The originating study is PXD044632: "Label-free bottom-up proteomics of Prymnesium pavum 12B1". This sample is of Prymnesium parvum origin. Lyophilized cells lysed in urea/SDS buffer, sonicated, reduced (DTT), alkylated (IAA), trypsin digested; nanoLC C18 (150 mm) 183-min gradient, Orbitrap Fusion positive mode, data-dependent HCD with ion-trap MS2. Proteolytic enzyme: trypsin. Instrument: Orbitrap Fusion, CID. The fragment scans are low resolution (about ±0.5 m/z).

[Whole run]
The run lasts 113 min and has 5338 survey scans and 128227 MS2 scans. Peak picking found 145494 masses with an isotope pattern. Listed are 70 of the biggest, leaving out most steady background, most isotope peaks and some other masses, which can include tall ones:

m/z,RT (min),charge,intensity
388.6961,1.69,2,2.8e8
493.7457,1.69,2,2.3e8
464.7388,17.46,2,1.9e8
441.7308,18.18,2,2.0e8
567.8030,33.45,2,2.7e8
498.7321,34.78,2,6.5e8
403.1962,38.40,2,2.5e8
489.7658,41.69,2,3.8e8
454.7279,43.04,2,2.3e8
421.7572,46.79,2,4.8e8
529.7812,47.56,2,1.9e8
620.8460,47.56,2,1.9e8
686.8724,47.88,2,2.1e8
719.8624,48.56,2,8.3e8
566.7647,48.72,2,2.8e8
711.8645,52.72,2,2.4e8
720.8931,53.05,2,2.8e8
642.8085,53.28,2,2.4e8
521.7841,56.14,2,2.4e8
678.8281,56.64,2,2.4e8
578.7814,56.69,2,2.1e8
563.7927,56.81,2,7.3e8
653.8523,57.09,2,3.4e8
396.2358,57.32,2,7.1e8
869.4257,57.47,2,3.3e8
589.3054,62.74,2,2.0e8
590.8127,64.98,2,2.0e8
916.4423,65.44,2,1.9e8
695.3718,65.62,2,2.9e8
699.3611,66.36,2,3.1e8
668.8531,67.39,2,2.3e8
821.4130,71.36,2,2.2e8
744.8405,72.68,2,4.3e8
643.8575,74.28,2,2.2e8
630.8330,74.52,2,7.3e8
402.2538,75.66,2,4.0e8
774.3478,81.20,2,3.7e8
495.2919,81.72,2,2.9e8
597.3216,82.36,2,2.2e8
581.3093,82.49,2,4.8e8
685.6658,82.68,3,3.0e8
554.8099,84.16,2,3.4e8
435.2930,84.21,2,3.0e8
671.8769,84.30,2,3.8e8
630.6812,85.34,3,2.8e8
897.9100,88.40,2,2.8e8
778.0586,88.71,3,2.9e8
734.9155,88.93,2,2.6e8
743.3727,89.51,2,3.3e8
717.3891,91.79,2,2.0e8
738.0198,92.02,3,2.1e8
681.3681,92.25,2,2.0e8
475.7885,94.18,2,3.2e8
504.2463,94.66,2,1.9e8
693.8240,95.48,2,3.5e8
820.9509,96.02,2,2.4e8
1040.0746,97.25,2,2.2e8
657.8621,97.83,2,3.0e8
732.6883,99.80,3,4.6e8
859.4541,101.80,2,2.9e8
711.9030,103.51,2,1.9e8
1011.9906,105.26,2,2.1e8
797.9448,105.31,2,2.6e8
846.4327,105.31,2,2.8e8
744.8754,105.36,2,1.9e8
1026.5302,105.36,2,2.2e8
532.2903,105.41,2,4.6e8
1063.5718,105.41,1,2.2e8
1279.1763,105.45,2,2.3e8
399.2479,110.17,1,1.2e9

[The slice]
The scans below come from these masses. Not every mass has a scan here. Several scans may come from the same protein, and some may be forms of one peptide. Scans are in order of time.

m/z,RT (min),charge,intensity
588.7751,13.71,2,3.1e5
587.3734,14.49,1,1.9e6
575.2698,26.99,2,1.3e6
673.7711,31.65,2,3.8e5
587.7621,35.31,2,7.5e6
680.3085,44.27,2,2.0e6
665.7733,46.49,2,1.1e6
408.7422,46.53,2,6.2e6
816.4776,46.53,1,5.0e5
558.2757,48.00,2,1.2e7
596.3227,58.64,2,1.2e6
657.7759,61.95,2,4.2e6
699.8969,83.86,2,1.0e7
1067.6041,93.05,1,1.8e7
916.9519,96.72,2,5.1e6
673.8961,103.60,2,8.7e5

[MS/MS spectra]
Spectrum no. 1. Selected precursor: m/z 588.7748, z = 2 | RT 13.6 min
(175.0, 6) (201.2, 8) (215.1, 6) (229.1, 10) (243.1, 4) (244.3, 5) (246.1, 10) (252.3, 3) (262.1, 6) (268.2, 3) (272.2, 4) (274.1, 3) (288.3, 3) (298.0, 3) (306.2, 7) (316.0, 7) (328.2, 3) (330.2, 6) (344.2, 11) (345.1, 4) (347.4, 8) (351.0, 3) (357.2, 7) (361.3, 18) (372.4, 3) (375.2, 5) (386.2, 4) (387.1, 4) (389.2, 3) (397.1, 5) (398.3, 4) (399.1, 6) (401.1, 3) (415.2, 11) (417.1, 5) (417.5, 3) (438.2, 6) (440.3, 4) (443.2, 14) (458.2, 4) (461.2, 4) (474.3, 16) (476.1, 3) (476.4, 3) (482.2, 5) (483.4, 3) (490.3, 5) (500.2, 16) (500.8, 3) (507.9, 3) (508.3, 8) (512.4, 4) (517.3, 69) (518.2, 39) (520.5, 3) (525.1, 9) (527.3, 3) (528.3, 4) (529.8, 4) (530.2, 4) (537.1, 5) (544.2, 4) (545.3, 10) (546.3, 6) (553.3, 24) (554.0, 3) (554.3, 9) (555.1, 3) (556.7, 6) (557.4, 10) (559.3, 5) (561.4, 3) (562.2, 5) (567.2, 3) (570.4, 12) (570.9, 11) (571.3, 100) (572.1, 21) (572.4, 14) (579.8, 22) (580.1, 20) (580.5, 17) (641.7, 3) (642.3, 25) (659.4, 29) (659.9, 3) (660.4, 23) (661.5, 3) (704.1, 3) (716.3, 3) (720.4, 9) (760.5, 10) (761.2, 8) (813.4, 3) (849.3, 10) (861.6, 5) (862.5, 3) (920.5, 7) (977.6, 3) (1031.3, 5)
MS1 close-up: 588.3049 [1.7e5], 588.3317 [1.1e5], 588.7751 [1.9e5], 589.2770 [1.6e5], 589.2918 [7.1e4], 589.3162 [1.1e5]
Suggested sequence: EADTTAAPSSAR
Conf.: high, 99%
Assigned peaks: y6-NH3 or b6-H2O (571.3), y5 (517.3), y7 (659.4), b7-H2O or y7-NH3 (642.3), b7 (660.4), p-H2O 2+ (579.8), b5-H2O (500.2), y6-H2O (570.4), y8 (760.5), y2 (246.1), y2-NH3 (229.1), b2 (201.2), y9 (861.6), a5 (490.3), a6 (561.4), y9 isotope (862.5), b7 isotope (661.5), a4 (389.2)

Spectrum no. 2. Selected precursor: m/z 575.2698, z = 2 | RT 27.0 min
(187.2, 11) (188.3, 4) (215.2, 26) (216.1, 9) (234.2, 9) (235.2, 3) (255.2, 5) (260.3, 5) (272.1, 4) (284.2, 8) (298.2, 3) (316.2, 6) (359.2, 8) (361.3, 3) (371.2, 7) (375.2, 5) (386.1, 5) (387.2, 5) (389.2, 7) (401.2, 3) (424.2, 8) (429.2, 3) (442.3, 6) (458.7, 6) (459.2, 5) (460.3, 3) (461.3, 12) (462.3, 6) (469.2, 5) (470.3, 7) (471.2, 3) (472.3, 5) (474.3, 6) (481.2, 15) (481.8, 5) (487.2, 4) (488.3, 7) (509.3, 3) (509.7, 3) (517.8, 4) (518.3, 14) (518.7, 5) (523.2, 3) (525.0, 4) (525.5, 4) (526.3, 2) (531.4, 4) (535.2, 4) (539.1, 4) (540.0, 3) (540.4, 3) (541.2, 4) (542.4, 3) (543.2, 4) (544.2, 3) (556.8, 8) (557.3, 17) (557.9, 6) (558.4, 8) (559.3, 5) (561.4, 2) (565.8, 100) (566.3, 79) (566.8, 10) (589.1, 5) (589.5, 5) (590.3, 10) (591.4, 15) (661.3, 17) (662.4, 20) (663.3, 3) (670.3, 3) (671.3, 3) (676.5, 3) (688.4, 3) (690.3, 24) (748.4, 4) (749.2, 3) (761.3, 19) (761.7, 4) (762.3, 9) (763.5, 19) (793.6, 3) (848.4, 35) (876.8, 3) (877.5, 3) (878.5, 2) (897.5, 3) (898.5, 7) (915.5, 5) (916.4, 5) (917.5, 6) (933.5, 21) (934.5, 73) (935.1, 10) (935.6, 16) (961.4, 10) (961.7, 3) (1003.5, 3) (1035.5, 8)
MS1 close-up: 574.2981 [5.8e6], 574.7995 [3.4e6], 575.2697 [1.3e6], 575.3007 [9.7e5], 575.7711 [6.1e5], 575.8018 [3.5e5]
Suggested sequence: TSLSATDDSPR
Conf.: high, 99%
Assigned peaks: p-H2O 2+ (565.8), y8 (848.4), y6 (690.3), y7 (761.3), y9 2+ (481.2), y9 (961.4), y3 (359.2), b3-H2O (284.2), b4-H2O (371.2), b4 (389.2), b5-H2O (442.3), y4 (474.3), y5 (589.1), y2 (272.1), b6-H2O (543.2), b6 (561.4)

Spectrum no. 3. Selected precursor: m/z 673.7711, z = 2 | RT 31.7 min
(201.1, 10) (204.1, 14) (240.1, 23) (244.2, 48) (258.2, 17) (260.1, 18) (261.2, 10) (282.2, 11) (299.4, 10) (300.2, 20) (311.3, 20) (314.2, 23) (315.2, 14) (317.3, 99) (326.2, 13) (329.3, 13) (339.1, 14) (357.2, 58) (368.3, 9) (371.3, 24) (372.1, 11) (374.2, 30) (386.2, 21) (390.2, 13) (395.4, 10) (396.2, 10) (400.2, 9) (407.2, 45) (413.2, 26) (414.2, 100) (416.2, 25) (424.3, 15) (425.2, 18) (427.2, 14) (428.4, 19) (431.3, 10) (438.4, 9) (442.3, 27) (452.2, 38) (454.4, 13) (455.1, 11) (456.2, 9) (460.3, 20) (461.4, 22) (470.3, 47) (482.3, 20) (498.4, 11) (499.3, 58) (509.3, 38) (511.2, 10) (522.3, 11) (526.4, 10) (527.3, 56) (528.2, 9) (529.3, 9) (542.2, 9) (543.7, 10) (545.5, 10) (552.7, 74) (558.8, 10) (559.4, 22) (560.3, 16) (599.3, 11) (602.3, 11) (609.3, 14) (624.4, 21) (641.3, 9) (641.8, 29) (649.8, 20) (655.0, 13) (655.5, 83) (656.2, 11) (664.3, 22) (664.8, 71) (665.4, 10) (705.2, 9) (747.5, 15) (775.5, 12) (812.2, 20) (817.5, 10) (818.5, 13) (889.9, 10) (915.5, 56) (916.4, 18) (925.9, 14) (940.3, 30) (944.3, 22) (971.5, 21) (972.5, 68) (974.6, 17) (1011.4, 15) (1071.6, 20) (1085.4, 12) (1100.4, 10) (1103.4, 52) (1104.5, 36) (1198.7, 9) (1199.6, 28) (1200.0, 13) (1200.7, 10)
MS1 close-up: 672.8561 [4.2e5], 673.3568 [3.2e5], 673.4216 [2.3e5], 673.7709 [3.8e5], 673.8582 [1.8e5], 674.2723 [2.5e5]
Suggested sequence: LEC[Carbamidomethyl]M[Oxidation]M[Oxidation]QDYPK
Conf.: high, 99%
Assigned peaks: y8 2+ (552.7), p-H2O 2+ (664.8), b8 (1103.4), y2 (244.2), y3 (407.2), y8 (1104.5), b7 (940.3), y7 (944.3), y3-NH3 or y6-H2O 2+ (390.2), y4 (522.3)

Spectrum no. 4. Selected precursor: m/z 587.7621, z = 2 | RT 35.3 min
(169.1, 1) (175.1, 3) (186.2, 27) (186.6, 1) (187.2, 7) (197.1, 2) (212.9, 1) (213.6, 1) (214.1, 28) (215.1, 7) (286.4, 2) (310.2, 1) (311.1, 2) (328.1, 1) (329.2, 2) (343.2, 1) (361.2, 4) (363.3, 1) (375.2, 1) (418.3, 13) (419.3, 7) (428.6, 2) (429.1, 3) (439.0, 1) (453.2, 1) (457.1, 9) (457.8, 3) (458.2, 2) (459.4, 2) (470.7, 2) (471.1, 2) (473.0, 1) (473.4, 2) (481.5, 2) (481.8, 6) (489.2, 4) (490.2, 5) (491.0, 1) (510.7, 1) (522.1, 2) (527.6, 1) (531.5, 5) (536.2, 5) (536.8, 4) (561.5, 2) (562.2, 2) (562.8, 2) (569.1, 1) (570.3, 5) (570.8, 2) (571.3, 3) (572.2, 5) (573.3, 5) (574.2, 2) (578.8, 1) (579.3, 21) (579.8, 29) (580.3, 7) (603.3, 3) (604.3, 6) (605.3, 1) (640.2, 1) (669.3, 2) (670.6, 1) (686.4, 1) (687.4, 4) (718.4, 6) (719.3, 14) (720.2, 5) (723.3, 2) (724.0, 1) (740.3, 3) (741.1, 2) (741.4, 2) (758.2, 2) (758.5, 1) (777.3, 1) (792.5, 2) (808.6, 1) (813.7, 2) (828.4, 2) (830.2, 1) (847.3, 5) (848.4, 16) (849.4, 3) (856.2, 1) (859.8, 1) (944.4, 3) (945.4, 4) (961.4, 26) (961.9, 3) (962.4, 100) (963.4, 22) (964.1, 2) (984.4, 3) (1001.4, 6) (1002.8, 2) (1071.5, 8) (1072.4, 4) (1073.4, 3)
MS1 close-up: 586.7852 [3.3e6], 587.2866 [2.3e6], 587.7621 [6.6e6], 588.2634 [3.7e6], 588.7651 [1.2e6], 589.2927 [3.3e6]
Suggested sequence: NVNEDNAGWR
Conf.: high, 99%
Assigned peaks: b2 (214.1), a2 (186.2), y8 (961.4), y3 (418.3), b4 (457.1), y6 (718.4), y7 (847.3), b5 (572.2), y2 (361.2), y4 (489.2), y5 (603.3), y1 (175.1), a4 (429.1), y8-NH3 (944.4), b7-NH3 (740.3), b2-NH3 (197.1)

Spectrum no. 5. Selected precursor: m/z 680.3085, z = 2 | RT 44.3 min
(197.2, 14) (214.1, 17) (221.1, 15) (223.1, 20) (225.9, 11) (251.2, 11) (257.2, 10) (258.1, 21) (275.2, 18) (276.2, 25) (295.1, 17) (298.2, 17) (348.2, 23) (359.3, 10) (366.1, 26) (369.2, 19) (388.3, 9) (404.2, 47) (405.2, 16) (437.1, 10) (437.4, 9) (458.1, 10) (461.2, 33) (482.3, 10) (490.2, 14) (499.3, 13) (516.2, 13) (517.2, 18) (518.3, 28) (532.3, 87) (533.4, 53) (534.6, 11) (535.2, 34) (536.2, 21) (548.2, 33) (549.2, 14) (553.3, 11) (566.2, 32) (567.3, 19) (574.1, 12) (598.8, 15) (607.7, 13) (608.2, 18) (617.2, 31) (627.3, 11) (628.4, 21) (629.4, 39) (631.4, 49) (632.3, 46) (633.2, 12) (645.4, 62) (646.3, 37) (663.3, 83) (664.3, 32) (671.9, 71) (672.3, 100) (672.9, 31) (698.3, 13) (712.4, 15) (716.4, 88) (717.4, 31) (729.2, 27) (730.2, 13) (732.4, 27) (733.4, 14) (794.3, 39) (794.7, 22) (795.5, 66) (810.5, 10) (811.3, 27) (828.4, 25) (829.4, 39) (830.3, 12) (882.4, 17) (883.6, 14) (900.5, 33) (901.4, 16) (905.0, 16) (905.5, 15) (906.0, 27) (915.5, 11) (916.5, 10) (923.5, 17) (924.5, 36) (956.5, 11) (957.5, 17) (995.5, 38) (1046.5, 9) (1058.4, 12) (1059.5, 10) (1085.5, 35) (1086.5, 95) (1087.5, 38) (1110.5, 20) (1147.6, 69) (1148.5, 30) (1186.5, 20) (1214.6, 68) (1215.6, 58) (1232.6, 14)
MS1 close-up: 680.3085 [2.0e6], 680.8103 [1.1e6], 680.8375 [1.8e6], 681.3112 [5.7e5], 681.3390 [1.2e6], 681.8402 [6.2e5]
Suggested sequence: SYDAEYVQQTR
Conf.: high, 99%
Assigned peaks: y4 (532.3), y5 (631.4), y3 (404.2), y6 (794.3), b5-H2O (548.2), b5 (566.2), b6 (729.2), b3 (366.1), y2 (276.2), b7 (828.4), b3-H2O (348.2), y2-H2O (258.1), a2 (223.1), y7 (923.5), y3 isotope (405.2), b5-H2O isotope (549.2), b6 isotope (730.2), b8 (956.5), b2 (251.2), b4 (437.1)

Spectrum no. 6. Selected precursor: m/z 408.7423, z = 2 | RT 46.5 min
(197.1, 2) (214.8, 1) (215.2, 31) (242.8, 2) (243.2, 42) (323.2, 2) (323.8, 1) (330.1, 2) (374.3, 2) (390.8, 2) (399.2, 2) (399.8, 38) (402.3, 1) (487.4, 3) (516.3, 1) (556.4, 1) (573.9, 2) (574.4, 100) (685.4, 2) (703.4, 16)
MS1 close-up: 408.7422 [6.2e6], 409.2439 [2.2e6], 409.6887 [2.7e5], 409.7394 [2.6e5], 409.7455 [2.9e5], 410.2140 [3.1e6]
Suggested sequence: IESLNLK
Conf.: high, 99%
Assigned peaks: y5 (574.4), b2 (243.2), p-H2O 2+ (399.8), a2 (215.2), y6 (703.4), y4 (487.4), y6-H2O (685.4), y3 (374.3)

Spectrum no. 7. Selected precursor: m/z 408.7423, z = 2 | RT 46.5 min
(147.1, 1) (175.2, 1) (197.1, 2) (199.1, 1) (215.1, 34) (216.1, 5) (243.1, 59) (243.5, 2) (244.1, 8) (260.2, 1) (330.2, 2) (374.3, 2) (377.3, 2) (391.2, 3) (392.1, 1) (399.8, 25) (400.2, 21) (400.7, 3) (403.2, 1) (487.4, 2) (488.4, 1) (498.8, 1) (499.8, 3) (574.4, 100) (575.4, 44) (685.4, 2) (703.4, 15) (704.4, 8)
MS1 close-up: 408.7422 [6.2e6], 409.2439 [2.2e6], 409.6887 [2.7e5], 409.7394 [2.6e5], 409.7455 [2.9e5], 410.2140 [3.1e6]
Same precursor as scan 6 and at about the same time. Recurring here: that scan's b2, y3, y4, y5 and y6.
Suggested sequence: IESLNLK
Conf.: high, 99%
Assigned peaks: y5 (574.4), b2 (243.1), y5 isotope (575.4), a2 (215.1), p-H2O 2+ (399.8), y6 (703.4), y6 isotope (704.4), y3 (374.3), b3 (330.2), y4 (487.4), y6-H2O (685.4), y2 (260.2), y1 (147.1)

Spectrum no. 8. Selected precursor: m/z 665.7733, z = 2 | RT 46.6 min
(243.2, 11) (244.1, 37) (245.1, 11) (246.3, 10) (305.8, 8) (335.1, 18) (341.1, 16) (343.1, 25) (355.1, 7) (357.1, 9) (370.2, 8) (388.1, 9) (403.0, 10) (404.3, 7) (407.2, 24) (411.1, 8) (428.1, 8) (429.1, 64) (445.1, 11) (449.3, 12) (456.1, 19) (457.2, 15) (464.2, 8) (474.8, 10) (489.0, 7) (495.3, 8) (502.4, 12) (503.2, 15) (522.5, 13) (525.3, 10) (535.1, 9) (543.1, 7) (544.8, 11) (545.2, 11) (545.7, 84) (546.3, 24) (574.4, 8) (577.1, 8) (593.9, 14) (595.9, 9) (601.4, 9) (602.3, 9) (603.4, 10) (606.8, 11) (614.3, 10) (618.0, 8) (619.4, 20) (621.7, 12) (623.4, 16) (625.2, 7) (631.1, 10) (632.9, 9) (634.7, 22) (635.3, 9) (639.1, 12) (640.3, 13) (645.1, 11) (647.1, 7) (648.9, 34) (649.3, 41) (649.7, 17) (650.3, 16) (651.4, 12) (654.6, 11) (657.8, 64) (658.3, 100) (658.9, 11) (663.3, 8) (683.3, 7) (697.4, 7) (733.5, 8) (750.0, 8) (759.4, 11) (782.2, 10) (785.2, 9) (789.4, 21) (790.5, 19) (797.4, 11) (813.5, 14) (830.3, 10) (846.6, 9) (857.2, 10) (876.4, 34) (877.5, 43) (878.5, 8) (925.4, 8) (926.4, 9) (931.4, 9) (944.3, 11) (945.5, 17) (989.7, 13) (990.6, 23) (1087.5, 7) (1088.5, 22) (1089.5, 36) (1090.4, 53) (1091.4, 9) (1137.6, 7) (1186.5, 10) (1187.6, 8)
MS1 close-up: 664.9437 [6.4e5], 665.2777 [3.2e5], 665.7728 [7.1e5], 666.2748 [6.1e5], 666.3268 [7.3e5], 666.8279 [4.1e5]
Against scan 3, the neutral mass is about 16.00 Da lighter. Shared peaks include scan 3's y2 and y3. Shifted by that mass, divided by the ion's charge: that scan's b8 to 1087.5, y8 to 1088.5, y8 2+ to 544.8.
Suggested sequence: LEC[Carbamidomethyl]MM[Oxidation]QDYPK
Conf.: fairly high, 85%
Other possibilities: LEC[Carbamidomethyl]M[Oxidation]MQDYPK (very low, 5%)
Localization is not certain.
Assigned peaks (top candidate): y2 (244.1), y3 (407.2), y8 (1088.5), b2 (243.2), y8 2+ (544.8), y6 (797.4), b3 (403.0), b5-H2O (663.3), b8 (1087.5)

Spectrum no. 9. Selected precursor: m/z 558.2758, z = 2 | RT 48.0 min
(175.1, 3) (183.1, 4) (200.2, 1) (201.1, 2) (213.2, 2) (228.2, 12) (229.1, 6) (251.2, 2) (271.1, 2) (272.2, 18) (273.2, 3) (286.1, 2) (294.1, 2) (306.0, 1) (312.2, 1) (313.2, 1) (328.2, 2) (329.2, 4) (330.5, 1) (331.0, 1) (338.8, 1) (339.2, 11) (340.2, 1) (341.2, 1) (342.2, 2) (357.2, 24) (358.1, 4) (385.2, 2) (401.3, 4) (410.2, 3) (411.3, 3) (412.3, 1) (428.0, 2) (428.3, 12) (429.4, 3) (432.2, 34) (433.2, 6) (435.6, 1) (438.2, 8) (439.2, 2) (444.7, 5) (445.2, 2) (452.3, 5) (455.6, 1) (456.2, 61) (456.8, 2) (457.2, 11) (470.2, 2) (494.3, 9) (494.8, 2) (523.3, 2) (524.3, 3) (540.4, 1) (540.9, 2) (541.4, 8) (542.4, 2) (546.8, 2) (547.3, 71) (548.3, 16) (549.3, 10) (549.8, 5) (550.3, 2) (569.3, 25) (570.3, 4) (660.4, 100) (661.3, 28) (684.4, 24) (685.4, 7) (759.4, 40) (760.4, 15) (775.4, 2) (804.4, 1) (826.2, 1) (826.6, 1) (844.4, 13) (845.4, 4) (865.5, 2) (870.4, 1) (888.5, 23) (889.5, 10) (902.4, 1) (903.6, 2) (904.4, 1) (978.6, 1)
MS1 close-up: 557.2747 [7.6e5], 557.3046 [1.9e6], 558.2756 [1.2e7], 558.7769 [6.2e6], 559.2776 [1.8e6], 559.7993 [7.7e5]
Suggested sequence: AGVEVIDC[Carbamidomethyl]PR
Conf.: high, 99%
Assigned peaks: y5 (660.4), y4 (547.3), b5 (456.2), y6 (759.4), y3 (432.2), y5 isotope (661.3), b6 (569.3), b4 (357.2), b7 (684.4), y7 (888.5), y2 (272.2), y4 isotope (548.3), y6 isotope (760.4), b8 (844.4), a5 (428.3), b3 (228.2), b4-H2O (339.2), y7 isotope (889.5), y8 2+ (494.3), b5-H2O (438.2), a6 (541.4), b7 isotope (685.4), y3 isotope (433.2), y7 2+ (444.7), b4 isotope (358.1), a4 (329.2), b6 isotope (570.3), b8 isotope (845.4), y1 (175.1), b5-H2O isotope (439.2)

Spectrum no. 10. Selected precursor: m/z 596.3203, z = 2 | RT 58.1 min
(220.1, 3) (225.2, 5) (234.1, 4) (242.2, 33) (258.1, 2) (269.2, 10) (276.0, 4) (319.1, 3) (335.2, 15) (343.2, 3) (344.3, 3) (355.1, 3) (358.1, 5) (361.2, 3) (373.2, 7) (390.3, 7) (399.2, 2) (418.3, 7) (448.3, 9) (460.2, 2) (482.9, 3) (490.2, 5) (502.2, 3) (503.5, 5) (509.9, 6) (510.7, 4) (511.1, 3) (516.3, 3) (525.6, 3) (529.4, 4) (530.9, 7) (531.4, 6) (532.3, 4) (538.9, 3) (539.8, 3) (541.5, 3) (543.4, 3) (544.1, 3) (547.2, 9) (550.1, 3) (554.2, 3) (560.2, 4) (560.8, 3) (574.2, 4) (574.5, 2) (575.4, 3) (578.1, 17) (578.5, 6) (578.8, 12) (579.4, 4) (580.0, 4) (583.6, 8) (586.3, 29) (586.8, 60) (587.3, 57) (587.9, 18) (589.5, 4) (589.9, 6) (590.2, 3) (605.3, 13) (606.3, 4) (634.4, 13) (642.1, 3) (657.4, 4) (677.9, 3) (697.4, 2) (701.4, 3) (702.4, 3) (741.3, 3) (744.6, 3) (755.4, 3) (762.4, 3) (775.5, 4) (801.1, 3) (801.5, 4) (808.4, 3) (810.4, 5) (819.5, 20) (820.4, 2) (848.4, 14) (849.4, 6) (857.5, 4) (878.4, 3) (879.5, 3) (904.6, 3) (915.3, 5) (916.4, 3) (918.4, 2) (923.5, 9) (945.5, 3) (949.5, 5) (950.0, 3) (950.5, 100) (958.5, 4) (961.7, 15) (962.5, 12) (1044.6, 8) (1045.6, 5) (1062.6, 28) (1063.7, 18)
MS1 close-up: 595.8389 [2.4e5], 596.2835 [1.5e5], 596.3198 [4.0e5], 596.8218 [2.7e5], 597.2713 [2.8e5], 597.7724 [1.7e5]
Suggested sequence: LQMGQSVLTSK
Conf.: high, 99%
Assigned peaks: y9 (950.5), p-H2O 2+ (586.8), b2 (242.2), y8 (819.5), y3 (335.2), y6 (634.4), y5 (547.2), y4 (448.3), b3 (373.2), b2-NH3 (225.2), b9 (958.5), y8-H2O (801.5), y2 (234.1), b8 (857.5), y7 (762.4), b3-H2O (355.1), y8 isotope (820.4)

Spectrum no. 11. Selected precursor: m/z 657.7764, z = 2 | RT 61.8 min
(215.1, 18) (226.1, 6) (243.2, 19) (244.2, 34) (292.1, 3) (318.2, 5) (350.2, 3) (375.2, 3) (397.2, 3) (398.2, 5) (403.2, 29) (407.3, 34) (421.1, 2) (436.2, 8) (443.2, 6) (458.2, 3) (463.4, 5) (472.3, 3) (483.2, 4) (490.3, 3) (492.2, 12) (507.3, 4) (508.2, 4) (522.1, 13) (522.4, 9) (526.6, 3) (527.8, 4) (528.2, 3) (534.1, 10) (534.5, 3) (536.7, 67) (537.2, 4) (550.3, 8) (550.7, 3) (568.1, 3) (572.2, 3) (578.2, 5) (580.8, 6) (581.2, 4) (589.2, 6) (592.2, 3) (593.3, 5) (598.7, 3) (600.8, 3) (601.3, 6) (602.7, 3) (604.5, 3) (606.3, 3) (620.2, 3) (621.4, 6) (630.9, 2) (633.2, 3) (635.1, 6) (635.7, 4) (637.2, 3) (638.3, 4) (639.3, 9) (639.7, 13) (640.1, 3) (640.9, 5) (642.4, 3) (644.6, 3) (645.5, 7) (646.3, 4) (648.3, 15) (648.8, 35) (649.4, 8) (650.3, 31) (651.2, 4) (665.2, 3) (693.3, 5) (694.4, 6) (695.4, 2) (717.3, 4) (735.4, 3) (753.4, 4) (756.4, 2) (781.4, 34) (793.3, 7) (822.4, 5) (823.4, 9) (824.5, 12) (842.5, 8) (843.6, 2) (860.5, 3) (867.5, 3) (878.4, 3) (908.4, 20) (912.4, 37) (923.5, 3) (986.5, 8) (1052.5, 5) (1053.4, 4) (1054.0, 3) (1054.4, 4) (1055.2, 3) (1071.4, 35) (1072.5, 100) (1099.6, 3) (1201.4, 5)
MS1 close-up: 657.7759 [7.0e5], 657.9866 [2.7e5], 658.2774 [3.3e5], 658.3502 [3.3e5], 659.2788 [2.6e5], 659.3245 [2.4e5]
Against scan 8, the neutral mass is about 15.99 Da lighter. The peaks in common include scan 8's b2, b3, y2 and y3. Moved by the same mass, divided by the ion's charge: scan 8's b8 to 1071.4, y6 to 781.4, y8 to 1072.5, y8 2+ to 536.7.
Suggested sequence: LEC[Carbamidomethyl]MMQDYPK
Conf.: high, 99%
Assigned peaks: y8 (1072.5), y8 2+ (536.7), y7 (912.4), b8 (1071.4), p-H2O 2+ (648.8), y2 (244.2), y6 (781.4), y3 (407.3), y5 (650.3), b3 (403.2), b7 (908.4), b2 (243.2), a2 (215.1), y4 (522.1), b4 (534.1), b6 (793.3), y9 (1201.4), y5 isotope (651.2), a3 (375.2), b5 (665.2)

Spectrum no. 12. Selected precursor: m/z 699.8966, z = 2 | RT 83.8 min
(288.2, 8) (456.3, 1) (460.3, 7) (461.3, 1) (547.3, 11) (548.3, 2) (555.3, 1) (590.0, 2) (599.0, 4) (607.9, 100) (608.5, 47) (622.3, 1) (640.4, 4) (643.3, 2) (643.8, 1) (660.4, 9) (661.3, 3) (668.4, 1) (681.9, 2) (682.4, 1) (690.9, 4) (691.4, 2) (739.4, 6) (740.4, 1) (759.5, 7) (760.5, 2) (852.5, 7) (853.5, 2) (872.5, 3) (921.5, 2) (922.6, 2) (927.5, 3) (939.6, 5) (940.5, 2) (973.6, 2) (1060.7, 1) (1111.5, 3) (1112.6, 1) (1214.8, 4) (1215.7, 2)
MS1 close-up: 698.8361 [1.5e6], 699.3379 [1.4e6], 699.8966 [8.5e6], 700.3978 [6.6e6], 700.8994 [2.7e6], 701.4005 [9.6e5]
Suggested sequence: LAPGSTLVLSGDLR
Conf.: high, 99%
Assigned peaks: y12 2+ (607.9), y5 (547.3), y6 (660.4), y2 (288.2), y7 (759.5), y4 (460.3), b9 (852.5), b8 (739.4), b10 (939.6), b7 (640.4), y12-H2O 2+ (599.0), y12 (1214.8), p-H2O 2+ (690.9), y8 (872.5), b12 (1111.5), y6 isotope (661.3), b10-H2O (921.5), y7 isotope (760.5), y9 (973.6), b9 isotope (853.5), y5 isotope (548.3), b10 isotope (940.5), y12 isotope (1215.7), b8 isotope (740.4), y4 isotope (461.3), b7-H2O (622.3), b12 isotope (1112.6)

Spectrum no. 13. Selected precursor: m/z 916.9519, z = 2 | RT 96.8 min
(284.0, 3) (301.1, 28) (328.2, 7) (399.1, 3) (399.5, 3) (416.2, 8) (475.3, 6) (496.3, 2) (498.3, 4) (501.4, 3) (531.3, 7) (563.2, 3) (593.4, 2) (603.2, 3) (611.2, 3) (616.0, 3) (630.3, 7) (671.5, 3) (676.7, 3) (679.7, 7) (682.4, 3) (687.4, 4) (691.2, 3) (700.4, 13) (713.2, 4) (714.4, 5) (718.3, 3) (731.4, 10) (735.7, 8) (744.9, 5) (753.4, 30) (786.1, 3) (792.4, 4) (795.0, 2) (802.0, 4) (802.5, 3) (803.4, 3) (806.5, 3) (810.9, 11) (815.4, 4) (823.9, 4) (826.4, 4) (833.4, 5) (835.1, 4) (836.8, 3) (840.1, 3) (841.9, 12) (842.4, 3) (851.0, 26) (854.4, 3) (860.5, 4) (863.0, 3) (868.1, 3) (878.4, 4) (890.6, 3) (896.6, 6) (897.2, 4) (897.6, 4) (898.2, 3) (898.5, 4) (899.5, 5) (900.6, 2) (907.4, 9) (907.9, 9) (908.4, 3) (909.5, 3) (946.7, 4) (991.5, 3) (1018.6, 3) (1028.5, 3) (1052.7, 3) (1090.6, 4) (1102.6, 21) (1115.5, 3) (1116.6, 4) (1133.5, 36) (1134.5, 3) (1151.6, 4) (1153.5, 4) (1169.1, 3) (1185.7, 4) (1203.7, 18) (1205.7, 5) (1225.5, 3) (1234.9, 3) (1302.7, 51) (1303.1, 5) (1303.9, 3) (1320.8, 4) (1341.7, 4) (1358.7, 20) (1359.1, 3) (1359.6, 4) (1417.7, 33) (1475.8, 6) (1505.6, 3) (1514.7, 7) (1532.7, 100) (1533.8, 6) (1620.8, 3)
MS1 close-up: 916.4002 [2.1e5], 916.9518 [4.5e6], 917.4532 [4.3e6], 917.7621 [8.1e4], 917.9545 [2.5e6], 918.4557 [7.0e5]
Suggested sequence: VLDFPKPGTFTVDDPAN
Conf.: high, 99%
Assigned peaks: b14 (1532.7), b12 (1302.7), y11 (1133.5), b13 (1417.7), y14 2+ (753.4), y3 (301.1), b16 2+ (851.0), b10 (1102.6), y13 (1358.7), b11 (1203.7), b6 (700.4), y15 2+ (810.9), y7 (731.4), p-H2O 2+ (907.9), y4 (416.2), y5 (531.3), y6 (630.3), b14-H2O (1514.7), b3 (328.2), b4 (475.3), b14 isotope (1533.8), y7-NH3 (714.4), y8 (878.4), b11-H2O (1185.7), y13-NH3 (1341.7), y15 (1620.8), b8 (854.4), y11-H2O (1115.5), y11 isotope (1134.5), b6-H2O (682.4)

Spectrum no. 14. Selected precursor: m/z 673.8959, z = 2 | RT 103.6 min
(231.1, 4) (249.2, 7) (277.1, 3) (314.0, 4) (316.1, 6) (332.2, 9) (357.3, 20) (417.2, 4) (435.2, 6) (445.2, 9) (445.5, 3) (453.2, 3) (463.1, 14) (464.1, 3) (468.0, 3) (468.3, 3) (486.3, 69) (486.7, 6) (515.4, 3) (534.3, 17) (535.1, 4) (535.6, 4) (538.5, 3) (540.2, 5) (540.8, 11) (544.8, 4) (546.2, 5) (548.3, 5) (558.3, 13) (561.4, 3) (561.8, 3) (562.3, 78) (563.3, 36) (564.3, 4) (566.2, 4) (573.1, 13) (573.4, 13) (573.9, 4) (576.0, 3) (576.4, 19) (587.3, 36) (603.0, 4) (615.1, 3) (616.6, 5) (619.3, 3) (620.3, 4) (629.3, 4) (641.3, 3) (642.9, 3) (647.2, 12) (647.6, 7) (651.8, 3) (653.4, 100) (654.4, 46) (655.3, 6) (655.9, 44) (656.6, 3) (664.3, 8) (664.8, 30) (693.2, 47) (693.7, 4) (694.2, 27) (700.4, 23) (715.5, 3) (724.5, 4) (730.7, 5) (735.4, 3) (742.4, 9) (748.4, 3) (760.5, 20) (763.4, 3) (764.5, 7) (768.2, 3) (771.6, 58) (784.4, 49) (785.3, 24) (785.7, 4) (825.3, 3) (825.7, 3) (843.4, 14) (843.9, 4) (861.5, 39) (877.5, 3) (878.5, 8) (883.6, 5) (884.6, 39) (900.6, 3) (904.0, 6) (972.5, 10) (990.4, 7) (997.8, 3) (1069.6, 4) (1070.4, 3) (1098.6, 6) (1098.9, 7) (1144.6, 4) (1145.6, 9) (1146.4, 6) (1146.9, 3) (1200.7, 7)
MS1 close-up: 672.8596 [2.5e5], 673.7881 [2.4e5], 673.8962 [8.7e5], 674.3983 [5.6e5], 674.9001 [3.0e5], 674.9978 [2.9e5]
Suggested sequence: FTTLIALTEPLK
Conf.: high, 99%
Assigned peaks: y4 (486.3), y7 (771.6), y8 (884.6), b8 (861.5), y5 (587.3), p-H2O 2+ (664.8), y6 (700.4), b7 (760.5), y3 (357.3), b5 (576.4), b8-H2O (843.4), b4 (463.1), b5-H2O (558.3), y10-H2O 2+ (540.8), b9-H2O (972.5), b7-H2O (742.4), b4-H2O (445.2), b3-H2O (332.2), b2 (249.2), b11 (1200.7), y10 (1098.6), a4 (435.2), a5 (548.3), b6-H2O (629.3), b10-H2O (1069.6), b2-H2O (231.1), y4-H2O (468.3), b4 isotope (464.1), b10-H2O isotope (1070.4)

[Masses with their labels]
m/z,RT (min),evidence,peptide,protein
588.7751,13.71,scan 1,EADTTAAPSSAR,"Altered inheritance of mitochondria protein 24, mitochondrial (A0AB34IB98)"
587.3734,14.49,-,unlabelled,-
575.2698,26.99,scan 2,TSLSATDDSPR,"Altered inheritance of mitochondria protein 24, mitochondrial (A0AB34IB98)"
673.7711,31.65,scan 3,LEC[Carbamidomethyl]M[Oxidation]M[Oxidation]QDYPK,UTP-monosaccharide-1-phosphate uridylyltransferase (A0AB34IZT6)
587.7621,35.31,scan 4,NVNEDNAGWR,UTP-monosaccharide-1-phosphate uridylyltransferase (A0AB34IZT6)
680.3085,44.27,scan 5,SYDAEYVQQTR,"Altered inheritance of mitochondria protein 24, mitochondrial (A0AB34IB98)"
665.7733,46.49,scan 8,LEC[Carbamidomethyl]MM[Oxidation]QDYPK (site uncertain),UTP-monosaccharide-1-phosphate uridylyltransferase (A0AB34IZT6)
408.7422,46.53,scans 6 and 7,IESLNLK,UTP-monosaccharide-1-phosphate uridylyltransferase (A0AB34IZT6)
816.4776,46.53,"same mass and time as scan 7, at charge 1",IESLNLK,UTP-monosaccharide-1-phosphate uridylyltransferase (A0AB34IZT6)
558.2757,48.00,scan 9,AGVEVIDC[Carbamidomethyl]PR,UTP-monosaccharide-1-phosphate uridylyltransferase (A0AB34IZT6)
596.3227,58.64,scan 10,LQMGQSVLTSK,"Altered inheritance of mitochondria protein 24, mitochondrial (A0AB34IB98)"
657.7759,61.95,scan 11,LEC[Carbamidomethyl]MMQDYPK,UTP-monosaccharide-1-phosphate uridylyltransferase (A0AB34IZT6)
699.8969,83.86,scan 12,LAPGSTLVLSGDLR,UTP-monosaccharide-1-phosphate uridylyltransferase (A0AB34IZT6)
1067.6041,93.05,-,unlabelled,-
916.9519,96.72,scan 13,VLDFPKPGTFTVDDPAN,UTP-monosaccharide-1-phosphate uridylyltransferase (A0AB34IZT6)
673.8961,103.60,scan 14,FTTLIALTEPLK,"Altered inheritance of mitochondria protein 24, mitochondrial (A0AB34IB98)"

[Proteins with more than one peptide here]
- Scans 1, 2, 5, 10 and 14: 5 peptides of Altered inheritance of mitochondria protein 24, mitochondrial (AB1Y20_014598, A0AB34IB98). These scans cover residues 82-104, 199-209, 240-251 and 411-421 of its 437 residues.
- Scans 3, 4, 6, 7, 8, 9, 11, 12 and 13: 6 peptides of UTP-monosaccharide-1-phosphate uridylyltransferase (AB1Y20_004772, A0AB34IZT6). These scans cover residues 387-396, 469-478, 504-517, 521-527, 544-553 and 581-597 of its 597 residues.